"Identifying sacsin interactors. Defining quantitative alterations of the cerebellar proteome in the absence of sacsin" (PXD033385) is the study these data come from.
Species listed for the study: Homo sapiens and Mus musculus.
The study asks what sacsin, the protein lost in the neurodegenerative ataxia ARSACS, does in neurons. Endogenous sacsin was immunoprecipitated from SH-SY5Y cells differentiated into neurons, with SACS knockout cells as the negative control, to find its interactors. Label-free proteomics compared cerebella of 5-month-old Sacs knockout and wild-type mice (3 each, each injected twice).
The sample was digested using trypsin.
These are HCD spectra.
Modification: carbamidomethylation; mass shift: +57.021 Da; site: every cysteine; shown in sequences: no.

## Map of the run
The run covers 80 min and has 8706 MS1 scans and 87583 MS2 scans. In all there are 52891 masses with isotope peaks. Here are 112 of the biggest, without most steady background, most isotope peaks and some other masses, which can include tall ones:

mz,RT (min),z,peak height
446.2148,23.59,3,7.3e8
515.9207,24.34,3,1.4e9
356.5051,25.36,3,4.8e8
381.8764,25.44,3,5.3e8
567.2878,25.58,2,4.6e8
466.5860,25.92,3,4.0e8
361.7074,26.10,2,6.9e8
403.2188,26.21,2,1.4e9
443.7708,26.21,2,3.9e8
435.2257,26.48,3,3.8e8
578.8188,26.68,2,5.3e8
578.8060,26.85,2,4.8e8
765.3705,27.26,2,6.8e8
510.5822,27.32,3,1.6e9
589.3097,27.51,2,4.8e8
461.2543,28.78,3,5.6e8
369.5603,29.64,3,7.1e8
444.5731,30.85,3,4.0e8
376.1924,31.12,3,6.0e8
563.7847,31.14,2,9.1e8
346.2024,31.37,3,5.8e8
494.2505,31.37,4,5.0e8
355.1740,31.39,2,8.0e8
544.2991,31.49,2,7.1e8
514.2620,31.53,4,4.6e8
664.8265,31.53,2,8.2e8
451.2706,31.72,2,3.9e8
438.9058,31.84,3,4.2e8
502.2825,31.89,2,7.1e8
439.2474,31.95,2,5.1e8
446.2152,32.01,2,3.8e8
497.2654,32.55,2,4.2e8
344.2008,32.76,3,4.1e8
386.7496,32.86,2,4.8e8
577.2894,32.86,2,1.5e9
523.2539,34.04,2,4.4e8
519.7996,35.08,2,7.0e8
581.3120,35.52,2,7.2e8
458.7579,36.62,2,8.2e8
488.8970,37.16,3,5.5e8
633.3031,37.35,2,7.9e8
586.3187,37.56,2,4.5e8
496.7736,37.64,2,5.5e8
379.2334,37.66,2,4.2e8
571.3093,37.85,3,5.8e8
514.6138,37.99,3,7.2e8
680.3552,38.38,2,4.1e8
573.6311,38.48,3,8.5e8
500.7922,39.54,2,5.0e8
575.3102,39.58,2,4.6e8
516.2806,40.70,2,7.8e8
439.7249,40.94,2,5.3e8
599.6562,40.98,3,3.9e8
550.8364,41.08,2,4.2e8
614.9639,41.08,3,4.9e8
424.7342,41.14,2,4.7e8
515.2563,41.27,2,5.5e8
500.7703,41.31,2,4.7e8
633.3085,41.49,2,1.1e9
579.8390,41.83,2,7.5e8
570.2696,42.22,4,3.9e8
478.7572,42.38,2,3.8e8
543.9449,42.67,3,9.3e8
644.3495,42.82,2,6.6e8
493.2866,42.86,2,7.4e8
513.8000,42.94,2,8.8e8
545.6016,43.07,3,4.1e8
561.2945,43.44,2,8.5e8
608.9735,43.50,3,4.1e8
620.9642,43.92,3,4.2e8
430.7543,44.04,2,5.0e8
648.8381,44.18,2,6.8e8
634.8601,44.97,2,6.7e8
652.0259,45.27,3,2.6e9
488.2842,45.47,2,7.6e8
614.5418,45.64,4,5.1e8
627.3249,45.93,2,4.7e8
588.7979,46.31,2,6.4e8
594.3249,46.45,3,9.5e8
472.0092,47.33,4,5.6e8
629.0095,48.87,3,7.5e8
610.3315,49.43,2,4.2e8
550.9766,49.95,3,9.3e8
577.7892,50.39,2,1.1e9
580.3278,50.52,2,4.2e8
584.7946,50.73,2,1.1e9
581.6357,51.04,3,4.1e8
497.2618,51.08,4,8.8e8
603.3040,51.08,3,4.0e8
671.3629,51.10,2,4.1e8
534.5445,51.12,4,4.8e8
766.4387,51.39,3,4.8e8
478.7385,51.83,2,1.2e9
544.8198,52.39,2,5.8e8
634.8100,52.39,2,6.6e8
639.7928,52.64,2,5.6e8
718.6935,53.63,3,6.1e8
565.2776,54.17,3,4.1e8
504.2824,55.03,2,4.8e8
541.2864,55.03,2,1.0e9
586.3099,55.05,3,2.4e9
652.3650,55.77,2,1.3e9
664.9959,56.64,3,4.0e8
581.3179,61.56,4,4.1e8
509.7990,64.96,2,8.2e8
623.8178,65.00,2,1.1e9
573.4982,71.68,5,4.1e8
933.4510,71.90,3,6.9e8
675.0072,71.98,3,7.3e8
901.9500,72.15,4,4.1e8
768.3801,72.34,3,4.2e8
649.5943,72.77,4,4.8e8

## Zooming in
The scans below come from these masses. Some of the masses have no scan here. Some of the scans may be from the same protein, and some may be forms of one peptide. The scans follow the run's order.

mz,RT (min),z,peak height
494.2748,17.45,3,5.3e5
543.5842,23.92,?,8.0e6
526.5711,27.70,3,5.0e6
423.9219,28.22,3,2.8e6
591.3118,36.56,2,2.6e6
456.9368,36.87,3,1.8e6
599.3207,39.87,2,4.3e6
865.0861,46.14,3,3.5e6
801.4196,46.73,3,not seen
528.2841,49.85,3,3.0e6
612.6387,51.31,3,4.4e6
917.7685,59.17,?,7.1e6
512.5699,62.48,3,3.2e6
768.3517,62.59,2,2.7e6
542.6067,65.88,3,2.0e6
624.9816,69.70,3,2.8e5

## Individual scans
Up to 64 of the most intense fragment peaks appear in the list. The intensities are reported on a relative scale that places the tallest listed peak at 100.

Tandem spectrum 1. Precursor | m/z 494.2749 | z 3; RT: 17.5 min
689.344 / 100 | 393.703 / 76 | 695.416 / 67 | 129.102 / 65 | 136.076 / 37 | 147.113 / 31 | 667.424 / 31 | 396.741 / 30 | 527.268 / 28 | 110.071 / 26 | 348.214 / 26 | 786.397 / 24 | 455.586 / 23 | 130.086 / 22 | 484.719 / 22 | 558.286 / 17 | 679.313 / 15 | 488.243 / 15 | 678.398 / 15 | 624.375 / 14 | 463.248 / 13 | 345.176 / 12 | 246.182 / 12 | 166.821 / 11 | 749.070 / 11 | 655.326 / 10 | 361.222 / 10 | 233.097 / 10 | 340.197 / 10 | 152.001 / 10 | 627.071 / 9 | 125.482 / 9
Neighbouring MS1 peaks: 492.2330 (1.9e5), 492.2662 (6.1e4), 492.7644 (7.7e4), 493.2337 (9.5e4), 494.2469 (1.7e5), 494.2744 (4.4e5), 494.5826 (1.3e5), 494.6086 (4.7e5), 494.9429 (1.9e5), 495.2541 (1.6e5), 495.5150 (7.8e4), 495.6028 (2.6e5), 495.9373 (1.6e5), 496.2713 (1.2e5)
Call: KRPLEAPPEAGSTK
Conf.: probable, 90%
Other candidates: nothing close
Source protein: RNA-binding protein Nova-1 (Nova1, Q9JKN6)
Fragment assignments:
y1	147.113
y5	463.248
y7	689.344
y7++	345.176
y8	786.397
y8++	393.703
b5	624.375
b6	695.416
b6++	348.214
b7++	396.741
y1-H2O	129.102
y1-NH3	130.086
b6-NH3	678.398
a6	667.424

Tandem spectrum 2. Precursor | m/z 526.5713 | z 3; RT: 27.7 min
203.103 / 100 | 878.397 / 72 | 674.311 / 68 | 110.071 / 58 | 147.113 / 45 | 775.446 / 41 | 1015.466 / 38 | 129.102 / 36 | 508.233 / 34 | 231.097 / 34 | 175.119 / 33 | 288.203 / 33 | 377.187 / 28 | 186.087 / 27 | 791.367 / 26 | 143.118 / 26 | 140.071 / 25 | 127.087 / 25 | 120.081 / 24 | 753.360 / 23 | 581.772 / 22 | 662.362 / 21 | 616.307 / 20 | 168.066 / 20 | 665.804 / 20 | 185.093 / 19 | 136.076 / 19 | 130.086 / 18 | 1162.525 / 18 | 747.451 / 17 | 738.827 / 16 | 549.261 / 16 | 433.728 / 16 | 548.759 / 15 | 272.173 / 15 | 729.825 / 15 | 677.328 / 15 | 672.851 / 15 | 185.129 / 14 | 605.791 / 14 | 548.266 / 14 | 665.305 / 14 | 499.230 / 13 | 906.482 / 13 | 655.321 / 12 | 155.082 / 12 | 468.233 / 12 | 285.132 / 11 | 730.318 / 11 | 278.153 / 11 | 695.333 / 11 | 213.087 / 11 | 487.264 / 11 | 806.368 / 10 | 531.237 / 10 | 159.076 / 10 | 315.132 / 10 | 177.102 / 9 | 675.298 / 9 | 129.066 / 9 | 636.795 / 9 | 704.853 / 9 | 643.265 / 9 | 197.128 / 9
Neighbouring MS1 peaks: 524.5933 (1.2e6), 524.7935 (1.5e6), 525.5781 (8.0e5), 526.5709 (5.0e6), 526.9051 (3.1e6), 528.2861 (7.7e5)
Call: TEGQFHSNMEELR
Conf.: confident, 99%
Other candidates: nothing close
Source protein: Nesprin-1 (Syne1, Q6ZWR6)
Fragment assignments:
y1	175.119
y2	288.203
y5	677.328
y6	791.367
y7	878.397
y8	1015.466
y8++	508.233
y9	1162.525
y9++	581.772
y11++	674.311
y12++	738.827
b2	231.097
y8-H2O++	499.230
y10-H2O++	636.795
y11-H2O++	665.305
y11-NH3++	665.804
y12-H2O++	729.825
y12-NH3++	730.318
b2-H2O	213.087
a2	203.103
GQ internal	186.087
FH internal	285.132
EGQ internal	315.132
immonium H	110.071
immonium F	120.081

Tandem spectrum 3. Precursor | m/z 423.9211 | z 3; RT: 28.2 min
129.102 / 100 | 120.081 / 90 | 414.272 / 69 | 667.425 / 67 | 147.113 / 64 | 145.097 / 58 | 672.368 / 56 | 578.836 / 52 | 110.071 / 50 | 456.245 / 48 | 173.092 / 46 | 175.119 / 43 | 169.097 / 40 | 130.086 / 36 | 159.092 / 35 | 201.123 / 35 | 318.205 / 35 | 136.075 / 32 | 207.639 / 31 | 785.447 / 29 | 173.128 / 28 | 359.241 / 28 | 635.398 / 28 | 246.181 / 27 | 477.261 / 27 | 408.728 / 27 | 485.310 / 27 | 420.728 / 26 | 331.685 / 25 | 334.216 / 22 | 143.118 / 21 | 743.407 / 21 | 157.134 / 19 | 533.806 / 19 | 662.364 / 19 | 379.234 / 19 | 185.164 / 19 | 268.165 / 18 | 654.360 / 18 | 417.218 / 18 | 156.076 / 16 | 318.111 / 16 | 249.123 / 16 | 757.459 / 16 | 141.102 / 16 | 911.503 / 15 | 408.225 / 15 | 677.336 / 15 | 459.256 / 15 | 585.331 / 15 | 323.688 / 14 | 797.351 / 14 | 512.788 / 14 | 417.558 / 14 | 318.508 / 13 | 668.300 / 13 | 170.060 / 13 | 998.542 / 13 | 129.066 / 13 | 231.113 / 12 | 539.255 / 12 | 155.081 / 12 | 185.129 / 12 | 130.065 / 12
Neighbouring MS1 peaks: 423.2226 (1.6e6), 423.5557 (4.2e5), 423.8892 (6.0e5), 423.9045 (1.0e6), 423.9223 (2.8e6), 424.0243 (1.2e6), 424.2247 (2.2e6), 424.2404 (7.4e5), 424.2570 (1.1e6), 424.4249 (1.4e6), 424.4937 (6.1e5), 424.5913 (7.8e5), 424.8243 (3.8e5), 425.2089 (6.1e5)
Call: LSRVESLAPAVK
Conf.: confident, 99%
Other candidates: nothing close
Source protein: Nesprin-1 (Syne1, Q6ZWR6)
Fragment assignments:
y1	147.113
y2	246.181
y4	414.272
y4++	207.639
y5	485.310
y11++	578.836
b2	201.123
b5	585.331
b6	672.368
b7	785.447
b10++	512.788
y1-H2O	129.102
y1-NH3	130.086
y7-H2O	667.425
y7-H2O++	334.216
b6-H2O	654.360
a2	173.128
a7	757.459
PAV internal	268.165

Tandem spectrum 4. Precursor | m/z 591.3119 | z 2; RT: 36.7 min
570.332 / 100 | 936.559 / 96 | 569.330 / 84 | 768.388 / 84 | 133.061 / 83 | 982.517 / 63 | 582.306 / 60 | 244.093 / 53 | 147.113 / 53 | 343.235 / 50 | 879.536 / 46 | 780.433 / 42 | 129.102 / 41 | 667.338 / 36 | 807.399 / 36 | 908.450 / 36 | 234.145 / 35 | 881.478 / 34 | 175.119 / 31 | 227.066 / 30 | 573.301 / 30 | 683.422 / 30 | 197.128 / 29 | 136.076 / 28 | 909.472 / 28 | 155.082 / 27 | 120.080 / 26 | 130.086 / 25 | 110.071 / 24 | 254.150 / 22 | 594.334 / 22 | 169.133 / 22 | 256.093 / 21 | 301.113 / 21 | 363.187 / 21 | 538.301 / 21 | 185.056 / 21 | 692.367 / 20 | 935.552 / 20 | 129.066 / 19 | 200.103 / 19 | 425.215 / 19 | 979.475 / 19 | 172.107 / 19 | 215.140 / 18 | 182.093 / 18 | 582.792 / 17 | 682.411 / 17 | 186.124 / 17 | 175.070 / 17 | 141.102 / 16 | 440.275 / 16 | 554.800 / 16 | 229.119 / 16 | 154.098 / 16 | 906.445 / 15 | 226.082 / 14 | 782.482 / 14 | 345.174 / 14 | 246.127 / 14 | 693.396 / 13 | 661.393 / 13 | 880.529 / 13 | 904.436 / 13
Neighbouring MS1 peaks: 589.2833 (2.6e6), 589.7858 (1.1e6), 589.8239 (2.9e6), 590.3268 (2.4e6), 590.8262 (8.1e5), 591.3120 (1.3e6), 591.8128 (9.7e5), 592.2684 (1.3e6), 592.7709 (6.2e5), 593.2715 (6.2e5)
Call: QATLTEIYSR
Conf.: confident, 99%
Other candidates: nothing close
Source protein: Nesprin-1 (Syne1, Q6ZWR6)
Fragment assignments:
y1	175.119
y3	425.215
y4	538.301
y5	667.338
y6	768.388
y7	881.478
y8	982.517
b2	200.103
b2-H2O	182.093
a2	172.107
parent-H2O++	582.306
parent-NH3++	582.792
immonium Y	136.076

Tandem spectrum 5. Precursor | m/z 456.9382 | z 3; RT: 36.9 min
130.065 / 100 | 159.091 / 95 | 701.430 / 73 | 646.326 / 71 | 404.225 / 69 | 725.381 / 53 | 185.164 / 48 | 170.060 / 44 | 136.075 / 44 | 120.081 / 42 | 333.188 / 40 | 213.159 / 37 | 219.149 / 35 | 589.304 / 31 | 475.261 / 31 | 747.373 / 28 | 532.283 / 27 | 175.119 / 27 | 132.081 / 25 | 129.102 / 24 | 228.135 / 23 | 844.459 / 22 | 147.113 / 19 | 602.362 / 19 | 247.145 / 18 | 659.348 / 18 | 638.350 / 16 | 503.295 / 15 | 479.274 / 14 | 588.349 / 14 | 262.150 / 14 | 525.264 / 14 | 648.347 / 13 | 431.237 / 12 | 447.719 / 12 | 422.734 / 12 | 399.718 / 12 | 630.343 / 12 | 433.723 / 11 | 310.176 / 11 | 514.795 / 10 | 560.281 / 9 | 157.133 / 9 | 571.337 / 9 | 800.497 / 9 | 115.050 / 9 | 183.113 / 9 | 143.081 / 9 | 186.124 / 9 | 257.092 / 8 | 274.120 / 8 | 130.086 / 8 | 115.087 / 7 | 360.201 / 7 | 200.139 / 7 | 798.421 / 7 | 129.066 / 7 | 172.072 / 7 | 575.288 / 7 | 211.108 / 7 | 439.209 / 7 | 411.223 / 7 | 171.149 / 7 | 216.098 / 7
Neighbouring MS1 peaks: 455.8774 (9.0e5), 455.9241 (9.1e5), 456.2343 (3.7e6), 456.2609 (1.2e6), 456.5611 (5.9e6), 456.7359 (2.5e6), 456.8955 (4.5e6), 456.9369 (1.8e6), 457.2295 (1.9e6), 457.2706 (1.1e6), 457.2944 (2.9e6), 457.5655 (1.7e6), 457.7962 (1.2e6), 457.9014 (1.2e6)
Call: LNLAIGKGDQALR
Conf.: probable, 90%
Other candidates: nothing close
Source protein: Nesprin-1 (Syne1, Q6ZWR6)
Fragment assignments:
y1	175.119
y6	659.348
y8	844.459
y8++	422.734
y9++	479.274
y10++	514.795
y11++	571.337
b2	228.135
b2-NH3	211.108
a2	200.139
Probably co-isolated: VFTSWTGGGAAASR, charge 3, m/z 456.56; its peaks: b2 247.145, y2 262.150, y3 333.188, y4 404.225, y5 475.261, y6 532.283, y7 589.304, y8 646.326, y9 747.373

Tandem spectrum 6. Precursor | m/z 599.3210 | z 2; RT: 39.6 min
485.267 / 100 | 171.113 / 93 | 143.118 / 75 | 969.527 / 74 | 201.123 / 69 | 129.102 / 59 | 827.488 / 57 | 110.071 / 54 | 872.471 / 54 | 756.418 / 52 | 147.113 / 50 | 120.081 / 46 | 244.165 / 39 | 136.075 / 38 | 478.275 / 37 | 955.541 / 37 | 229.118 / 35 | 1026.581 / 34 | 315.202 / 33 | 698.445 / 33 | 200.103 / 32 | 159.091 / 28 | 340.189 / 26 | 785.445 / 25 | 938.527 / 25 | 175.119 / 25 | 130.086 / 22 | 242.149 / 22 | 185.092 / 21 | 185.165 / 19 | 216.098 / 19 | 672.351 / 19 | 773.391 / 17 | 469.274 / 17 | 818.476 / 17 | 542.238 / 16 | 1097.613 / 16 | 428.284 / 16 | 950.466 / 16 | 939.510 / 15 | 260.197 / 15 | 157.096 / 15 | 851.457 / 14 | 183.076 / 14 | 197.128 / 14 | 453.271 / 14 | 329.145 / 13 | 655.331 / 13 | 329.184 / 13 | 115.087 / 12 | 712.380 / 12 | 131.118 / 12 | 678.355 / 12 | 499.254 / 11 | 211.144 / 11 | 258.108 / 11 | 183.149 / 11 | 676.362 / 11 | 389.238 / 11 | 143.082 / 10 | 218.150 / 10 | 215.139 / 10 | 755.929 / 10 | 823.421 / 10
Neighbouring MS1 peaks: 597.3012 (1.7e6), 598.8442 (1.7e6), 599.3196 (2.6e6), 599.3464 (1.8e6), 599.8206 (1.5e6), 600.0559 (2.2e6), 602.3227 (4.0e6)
Call: VEPSLEDLPAK
Conf.: confident, 99%
Other candidates: nothing close
Source protein: Ermin (Ermn, Q5EBJ4)
Fragment assignments:
y1	147.113
y2	218.150
y3	315.202
y4	428.284
y6	672.351
y7	785.445
y8	872.471
y9	969.527
y9++	485.267
b2	229.118
b6	655.331
y1-H2O	129.102
y1-NH3	130.086
a2	201.123
Probably co-isolated: VAAQEVPIEIK, charge 2, m/z 598.84; its peaks: b2 171.113, b3 242.149, y2 260.197, y3 389.238, b5 499.254, y6 698.445, y7 827.488, y8 955.541, y9 1026.581, y10 1097.613

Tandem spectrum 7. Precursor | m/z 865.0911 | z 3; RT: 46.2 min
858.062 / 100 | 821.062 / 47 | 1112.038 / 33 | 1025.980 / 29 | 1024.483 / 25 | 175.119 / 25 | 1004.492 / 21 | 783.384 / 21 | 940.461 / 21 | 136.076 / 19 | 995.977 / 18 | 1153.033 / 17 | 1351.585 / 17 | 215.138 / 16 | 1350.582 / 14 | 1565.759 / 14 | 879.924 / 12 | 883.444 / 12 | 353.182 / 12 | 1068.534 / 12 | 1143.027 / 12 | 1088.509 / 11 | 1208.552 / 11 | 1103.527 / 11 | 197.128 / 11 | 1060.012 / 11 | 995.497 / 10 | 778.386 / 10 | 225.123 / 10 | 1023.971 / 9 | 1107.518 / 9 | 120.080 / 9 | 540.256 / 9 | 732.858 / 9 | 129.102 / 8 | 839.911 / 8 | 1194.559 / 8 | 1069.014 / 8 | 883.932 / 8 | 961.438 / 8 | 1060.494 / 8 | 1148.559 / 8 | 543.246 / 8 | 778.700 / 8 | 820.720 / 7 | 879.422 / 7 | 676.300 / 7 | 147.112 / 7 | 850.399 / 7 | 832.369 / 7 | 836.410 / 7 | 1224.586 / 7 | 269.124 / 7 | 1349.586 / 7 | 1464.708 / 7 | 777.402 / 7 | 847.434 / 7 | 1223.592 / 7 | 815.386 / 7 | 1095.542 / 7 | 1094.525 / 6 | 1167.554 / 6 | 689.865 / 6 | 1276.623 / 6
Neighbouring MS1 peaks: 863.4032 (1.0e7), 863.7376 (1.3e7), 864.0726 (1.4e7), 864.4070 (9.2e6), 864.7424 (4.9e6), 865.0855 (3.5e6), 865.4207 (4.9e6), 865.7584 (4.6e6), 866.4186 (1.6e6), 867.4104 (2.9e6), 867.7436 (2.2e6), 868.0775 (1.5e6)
Call: ELQSQQNSITSTQEELNSLCRK
Conf.: confident, 99%
Other candidates: nothing close
Source protein: Nesprin-1 (Syne1, Q6ZWR6)
Fragment assignments:
y1	147.112
y6	777.402
y9	1148.559
y10	1276.623
y12	1464.708
y12++	732.858
y13	1565.759
y13++	783.384
y15++	883.444
y16++	940.461
y17++	1004.492
y19++	1112.038
y1-H2O	129.102
y17-H2O++	995.497
y17-NH3++	995.977
y18-NH3++	1060.012
y19-NH3++	1103.527
y20-NH3++	1167.554
y21-H2O++	1223.592
b2-H2O	225.123
b3-H2O	353.182
a2	215.138

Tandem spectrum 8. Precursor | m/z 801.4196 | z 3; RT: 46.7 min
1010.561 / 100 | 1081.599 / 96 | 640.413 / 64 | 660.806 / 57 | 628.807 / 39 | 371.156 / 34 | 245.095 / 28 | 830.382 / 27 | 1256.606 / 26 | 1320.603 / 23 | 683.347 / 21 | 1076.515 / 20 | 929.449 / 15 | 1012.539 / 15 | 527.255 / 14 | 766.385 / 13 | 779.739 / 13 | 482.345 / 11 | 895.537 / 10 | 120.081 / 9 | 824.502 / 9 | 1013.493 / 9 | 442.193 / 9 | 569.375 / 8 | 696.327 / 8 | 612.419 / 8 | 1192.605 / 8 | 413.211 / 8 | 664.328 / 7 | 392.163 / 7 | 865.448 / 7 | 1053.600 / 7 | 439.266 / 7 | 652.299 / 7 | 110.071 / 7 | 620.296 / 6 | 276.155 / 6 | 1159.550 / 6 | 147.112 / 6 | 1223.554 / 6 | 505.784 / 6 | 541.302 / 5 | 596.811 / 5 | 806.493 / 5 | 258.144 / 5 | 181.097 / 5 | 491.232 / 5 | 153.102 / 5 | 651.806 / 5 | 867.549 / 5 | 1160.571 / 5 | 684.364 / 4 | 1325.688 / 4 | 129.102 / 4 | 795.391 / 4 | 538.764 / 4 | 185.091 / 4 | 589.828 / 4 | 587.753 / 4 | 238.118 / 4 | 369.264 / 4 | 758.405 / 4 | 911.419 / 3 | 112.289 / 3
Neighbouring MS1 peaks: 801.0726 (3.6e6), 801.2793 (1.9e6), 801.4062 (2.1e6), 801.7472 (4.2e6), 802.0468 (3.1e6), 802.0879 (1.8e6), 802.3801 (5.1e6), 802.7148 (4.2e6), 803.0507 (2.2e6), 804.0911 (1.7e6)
Call: GSSTERPQLGSQVDLGRVKMEK
Conf.: unlikely, 35%
Other candidates: nothing close
Fragment assignments:
y1	147.112
y2	276.155
b10	1013.493
b13++	664.328
y1-H2O	129.102
y2-H2O	258.144

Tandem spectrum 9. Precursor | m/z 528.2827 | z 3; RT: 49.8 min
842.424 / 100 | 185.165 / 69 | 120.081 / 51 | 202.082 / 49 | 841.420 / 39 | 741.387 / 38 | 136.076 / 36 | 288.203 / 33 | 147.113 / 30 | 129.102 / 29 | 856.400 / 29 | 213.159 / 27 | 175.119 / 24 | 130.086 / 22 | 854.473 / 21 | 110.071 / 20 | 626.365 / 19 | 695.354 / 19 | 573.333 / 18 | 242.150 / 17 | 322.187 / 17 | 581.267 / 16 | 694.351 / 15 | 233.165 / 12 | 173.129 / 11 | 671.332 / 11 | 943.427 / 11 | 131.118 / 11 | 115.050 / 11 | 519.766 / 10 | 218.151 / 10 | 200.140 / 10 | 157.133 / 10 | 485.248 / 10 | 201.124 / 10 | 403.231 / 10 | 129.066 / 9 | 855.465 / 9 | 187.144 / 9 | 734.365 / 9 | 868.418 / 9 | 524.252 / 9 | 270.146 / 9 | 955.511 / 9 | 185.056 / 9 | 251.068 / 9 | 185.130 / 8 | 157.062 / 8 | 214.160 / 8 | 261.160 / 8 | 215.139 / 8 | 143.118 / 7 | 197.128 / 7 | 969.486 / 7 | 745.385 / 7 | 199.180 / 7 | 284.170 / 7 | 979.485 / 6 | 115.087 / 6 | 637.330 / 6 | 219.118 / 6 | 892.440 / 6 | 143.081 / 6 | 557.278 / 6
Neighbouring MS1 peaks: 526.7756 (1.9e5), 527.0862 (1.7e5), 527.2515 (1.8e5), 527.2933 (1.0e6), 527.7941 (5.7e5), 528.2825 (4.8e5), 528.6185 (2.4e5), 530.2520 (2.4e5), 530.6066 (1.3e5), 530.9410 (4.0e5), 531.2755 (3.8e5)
Call: IQLTSALGQWSNHK
Conf.: probable, 90%
Other candidates: nothing close
Source protein: Nesprin-1 (Syne1, Q6ZWR6)
Fragment assignments:
y1	147.113
y2	284.170
y4	485.248
y5	671.332
y7	856.400
y8	969.486
b2	242.150
y1-H2O	129.102
y1-NH3	130.086
immonium H	110.071

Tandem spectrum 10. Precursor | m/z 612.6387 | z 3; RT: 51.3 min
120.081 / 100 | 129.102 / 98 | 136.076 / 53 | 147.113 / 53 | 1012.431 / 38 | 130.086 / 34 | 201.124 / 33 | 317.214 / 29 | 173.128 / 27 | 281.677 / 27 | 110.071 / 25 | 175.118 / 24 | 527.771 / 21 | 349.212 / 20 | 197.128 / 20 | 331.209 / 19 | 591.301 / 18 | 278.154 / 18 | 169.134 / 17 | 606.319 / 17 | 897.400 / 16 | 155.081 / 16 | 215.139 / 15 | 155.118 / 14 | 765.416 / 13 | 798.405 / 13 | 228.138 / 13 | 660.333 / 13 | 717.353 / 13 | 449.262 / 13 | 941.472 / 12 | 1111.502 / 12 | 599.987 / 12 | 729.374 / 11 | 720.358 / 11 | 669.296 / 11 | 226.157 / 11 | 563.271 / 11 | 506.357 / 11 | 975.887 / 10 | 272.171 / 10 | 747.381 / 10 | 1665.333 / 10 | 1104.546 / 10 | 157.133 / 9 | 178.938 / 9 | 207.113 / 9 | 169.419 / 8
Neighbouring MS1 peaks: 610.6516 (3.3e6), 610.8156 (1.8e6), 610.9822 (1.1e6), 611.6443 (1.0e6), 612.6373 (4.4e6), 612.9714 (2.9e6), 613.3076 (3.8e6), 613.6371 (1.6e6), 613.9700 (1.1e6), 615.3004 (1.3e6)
Call: RKPPM(ox)VVDDLFEDMK
Conf.: confident, 99%
Other candidates: nothing close
Source protein: Nesprin-1 (Syne1, Q6ZWR6)
Fragment assignments:
y1	147.113
y2	278.154
y5	669.296
y7	897.400
y8	1012.431
y9	1111.502
b9++	527.771
y1-H2O	129.102
y1-NH3	130.086
immonium F	120.081

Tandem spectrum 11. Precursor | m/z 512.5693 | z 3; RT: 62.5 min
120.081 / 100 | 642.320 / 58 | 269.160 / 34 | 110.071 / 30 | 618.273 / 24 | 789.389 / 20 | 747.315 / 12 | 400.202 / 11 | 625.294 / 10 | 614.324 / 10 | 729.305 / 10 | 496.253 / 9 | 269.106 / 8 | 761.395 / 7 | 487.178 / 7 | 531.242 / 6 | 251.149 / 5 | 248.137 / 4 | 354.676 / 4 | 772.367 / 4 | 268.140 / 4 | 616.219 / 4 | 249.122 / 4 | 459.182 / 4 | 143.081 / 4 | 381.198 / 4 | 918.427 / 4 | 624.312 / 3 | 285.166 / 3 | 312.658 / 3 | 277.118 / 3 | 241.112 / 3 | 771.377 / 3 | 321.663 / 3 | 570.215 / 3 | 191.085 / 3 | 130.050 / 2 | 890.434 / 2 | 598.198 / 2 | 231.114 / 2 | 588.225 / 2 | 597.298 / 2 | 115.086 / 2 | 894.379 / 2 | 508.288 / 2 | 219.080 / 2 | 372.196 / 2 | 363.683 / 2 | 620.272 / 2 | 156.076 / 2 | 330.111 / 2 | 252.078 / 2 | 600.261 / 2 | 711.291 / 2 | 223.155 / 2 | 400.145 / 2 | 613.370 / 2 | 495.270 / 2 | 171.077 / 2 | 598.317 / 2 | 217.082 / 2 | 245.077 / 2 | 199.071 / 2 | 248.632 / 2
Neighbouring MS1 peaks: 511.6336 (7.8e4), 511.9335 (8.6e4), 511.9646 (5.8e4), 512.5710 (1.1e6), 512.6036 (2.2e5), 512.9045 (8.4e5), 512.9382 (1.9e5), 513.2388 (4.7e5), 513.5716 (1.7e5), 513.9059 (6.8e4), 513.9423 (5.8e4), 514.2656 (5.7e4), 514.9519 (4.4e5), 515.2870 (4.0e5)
Call: QRIDEFESMMHL
Conf.: confident, 99%
Other candidates: nothing close
Source protein: Ermin (Ermn, Q5EBJ4)
Fragment assignments:
y2	269.160
y3	400.202
y4	531.242
y5	618.273
y6	747.315
y7	894.379
b2	285.166
b5	642.320
b5++	321.663
b6	789.389
b7	918.427
y2-H2O	251.149
y5-H2O	600.261
y6-H2O	729.305
b2-NH3	268.140
b4-H2O	495.270
b4-NH3	496.253
b4-H2O++	248.137
b5-H2O	624.312
b5-NH3	625.294
b5-H2O++	312.658
b6-H2O	771.377
b6-NH3	772.367
a5	614.324
a6	761.395
a7	890.434
SM-CO internal	191.085
ES-H2O internal	199.071
ES internal	217.082
SM internal	219.080
MH-CO internal	241.112
DE internal	245.077
EF-CO internal	249.122
MH internal	269.106
EF internal	277.118
MMH internal	400.145
SMMH internal	487.178
immonium H	110.071
immonium F	120.081

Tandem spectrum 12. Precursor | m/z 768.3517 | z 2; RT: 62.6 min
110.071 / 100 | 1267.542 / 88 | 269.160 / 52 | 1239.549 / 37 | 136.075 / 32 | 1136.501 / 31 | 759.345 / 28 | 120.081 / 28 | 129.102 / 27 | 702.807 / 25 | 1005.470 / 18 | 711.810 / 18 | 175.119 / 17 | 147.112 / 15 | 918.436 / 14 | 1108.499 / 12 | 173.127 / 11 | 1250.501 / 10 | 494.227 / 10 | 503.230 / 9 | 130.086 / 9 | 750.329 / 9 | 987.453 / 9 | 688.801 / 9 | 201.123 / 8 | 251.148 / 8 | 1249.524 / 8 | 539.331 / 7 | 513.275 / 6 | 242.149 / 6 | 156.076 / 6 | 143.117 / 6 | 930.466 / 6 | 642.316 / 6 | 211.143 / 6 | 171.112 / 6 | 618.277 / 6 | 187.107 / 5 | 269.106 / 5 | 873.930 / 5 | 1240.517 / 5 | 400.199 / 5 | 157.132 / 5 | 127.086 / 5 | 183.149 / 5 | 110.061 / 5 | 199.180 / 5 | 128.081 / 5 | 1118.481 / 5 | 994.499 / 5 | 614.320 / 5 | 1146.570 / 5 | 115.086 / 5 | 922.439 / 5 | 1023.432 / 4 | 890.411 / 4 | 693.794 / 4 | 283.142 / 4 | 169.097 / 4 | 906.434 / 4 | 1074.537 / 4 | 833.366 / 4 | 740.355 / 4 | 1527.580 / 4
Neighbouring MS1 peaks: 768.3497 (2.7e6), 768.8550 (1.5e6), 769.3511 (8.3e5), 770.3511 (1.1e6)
Same neutral mass as scan 11, at another charge and at about the same time. Recurring here: scan 11's b5, b7, y2, y3 and y5.
Call: QRIDEFESMMHL
Conf.: confident, 99%
Other candidates: nothing close
Source protein: Ermin (Ermn, Q5EBJ4)
Fragment assignments:
y2	269.160
y3	400.199
y5	618.277
y8	1023.432
b4	513.275
b5	642.316
b7	918.436
b8	1005.470
b8++	503.230
b9	1136.501
b10	1267.542
b11++	702.807
y2-H2O	251.148
b8-H2O	987.453
b8-H2O++	494.227
b9-H2O	1118.481
b10-H2O	1249.524
b10-NH3	1250.501
b11-H2O++	693.794
a10	1239.549
parent-H2O++	759.345
MH internal	269.106
immonium H	110.071
immonium F	120.081

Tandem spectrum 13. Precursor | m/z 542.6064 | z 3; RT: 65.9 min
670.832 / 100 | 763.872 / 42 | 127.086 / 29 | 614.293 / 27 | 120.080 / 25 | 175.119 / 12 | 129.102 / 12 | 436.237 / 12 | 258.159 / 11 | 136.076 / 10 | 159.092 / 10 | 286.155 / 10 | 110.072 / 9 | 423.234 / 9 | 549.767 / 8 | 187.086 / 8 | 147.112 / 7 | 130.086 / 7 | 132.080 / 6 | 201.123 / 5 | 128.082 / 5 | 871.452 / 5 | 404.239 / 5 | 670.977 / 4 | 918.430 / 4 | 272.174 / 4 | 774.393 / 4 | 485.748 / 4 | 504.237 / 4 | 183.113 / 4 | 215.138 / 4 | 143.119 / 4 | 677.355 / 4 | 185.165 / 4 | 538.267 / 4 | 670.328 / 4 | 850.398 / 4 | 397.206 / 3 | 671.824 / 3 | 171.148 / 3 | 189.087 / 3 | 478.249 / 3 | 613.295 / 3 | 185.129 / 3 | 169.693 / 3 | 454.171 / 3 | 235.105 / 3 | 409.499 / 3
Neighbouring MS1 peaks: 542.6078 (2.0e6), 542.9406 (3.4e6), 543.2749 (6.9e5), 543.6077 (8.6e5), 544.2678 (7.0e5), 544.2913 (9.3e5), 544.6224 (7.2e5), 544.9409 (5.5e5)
Call: VWIEQFERDFTR
Conf.: confident, 99%
Other candidates: nothing close
Source protein: Nesprin-1 (Syne1, Q6ZWR6)
Fragment assignments:
y1	175.119
y3	423.234
y4	538.267
y7++	485.748
y8++	549.767
y9++	614.293
y10++	670.832
y11++	763.872
b2	286.155
a2	258.159
immonium F	120.080
immonium W	159.092

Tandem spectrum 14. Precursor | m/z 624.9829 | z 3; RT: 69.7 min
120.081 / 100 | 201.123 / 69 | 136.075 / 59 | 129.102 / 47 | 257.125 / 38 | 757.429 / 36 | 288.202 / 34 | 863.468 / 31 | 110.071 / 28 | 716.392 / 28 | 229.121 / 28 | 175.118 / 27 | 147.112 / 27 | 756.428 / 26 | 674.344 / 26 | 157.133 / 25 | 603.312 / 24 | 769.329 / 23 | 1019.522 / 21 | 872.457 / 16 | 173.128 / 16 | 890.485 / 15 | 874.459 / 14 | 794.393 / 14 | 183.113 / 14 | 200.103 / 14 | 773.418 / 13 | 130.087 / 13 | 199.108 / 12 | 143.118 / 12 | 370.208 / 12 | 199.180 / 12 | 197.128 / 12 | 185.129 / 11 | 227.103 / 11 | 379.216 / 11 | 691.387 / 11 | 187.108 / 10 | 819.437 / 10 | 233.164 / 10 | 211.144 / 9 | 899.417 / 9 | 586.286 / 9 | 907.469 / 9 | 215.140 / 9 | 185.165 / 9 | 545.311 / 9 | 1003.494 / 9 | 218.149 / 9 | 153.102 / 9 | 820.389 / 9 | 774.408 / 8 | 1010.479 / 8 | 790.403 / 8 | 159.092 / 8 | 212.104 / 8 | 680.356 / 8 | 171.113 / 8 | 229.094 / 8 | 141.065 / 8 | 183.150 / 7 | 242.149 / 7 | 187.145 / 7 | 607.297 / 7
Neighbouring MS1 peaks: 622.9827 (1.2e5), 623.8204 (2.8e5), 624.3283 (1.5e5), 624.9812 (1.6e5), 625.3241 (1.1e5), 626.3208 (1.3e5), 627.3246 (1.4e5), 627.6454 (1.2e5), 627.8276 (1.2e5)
Call: NPETPTELQFIEADLR
Conf.: probable, 90%
Other candidates: nothing close
Source protein: Nesprin-1 (Syne1, Q6ZWR6)
Fragment assignments:
y1	175.118
y2	288.202
y5	603.312
y6	716.392
y7	863.468
b2	212.104
b7	769.329
b9	1010.479
y4-NH3++	229.121
y5-NH3	586.286
immonium F	120.081

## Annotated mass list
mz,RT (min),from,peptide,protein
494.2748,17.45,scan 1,KRPLEAPPEAGSTK,Nova1
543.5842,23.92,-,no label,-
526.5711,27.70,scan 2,TEGQFHSNMEELR,Syne1
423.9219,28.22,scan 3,LSRVESLAPAVK,Syne1
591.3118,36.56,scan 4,QATLTEIYSR,Syne1
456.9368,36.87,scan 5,LNLAIGKGDQALR,Syne1
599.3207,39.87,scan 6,VEPSLEDLPAK,Ermn
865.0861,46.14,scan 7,ELQSQQNSITSTQEELNSLCRK,Syne1
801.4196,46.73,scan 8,GSSTERPQLGSQVDLGRVKMEK (only a guess),-
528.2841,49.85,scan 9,IQLTSALGQWSNHK,Syne1
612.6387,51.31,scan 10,RKPPM(ox)VVDDLFEDMK,Syne1
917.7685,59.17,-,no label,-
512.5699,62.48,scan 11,QRIDEFESMMHL,Ermn
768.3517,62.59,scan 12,QRIDEFESMMHL,Ermn
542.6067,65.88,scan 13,VWIEQFERDFTR,Syne1
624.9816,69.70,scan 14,NPETPTELQFIEADLR,Syne1

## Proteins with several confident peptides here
- Scans 2, 3, 4, 5, 7, 9, 10, 13 and 14: 9 peptides of Nesprin-1 (Syne1, Q6ZWR6). These scans cover residues 44-58, 325-336, 2265-2280, 2346-2367, 2679-2691, 2895-2906, 4983-4992, 5039-5051 and 7126-7139 of its 8799 residues.
- Scans 6, 11 and 12: 2 peptides of Ermin (Ermn, Q5EBJ4). These scans cover residues 45-55 and 270-281 of its 281 residues.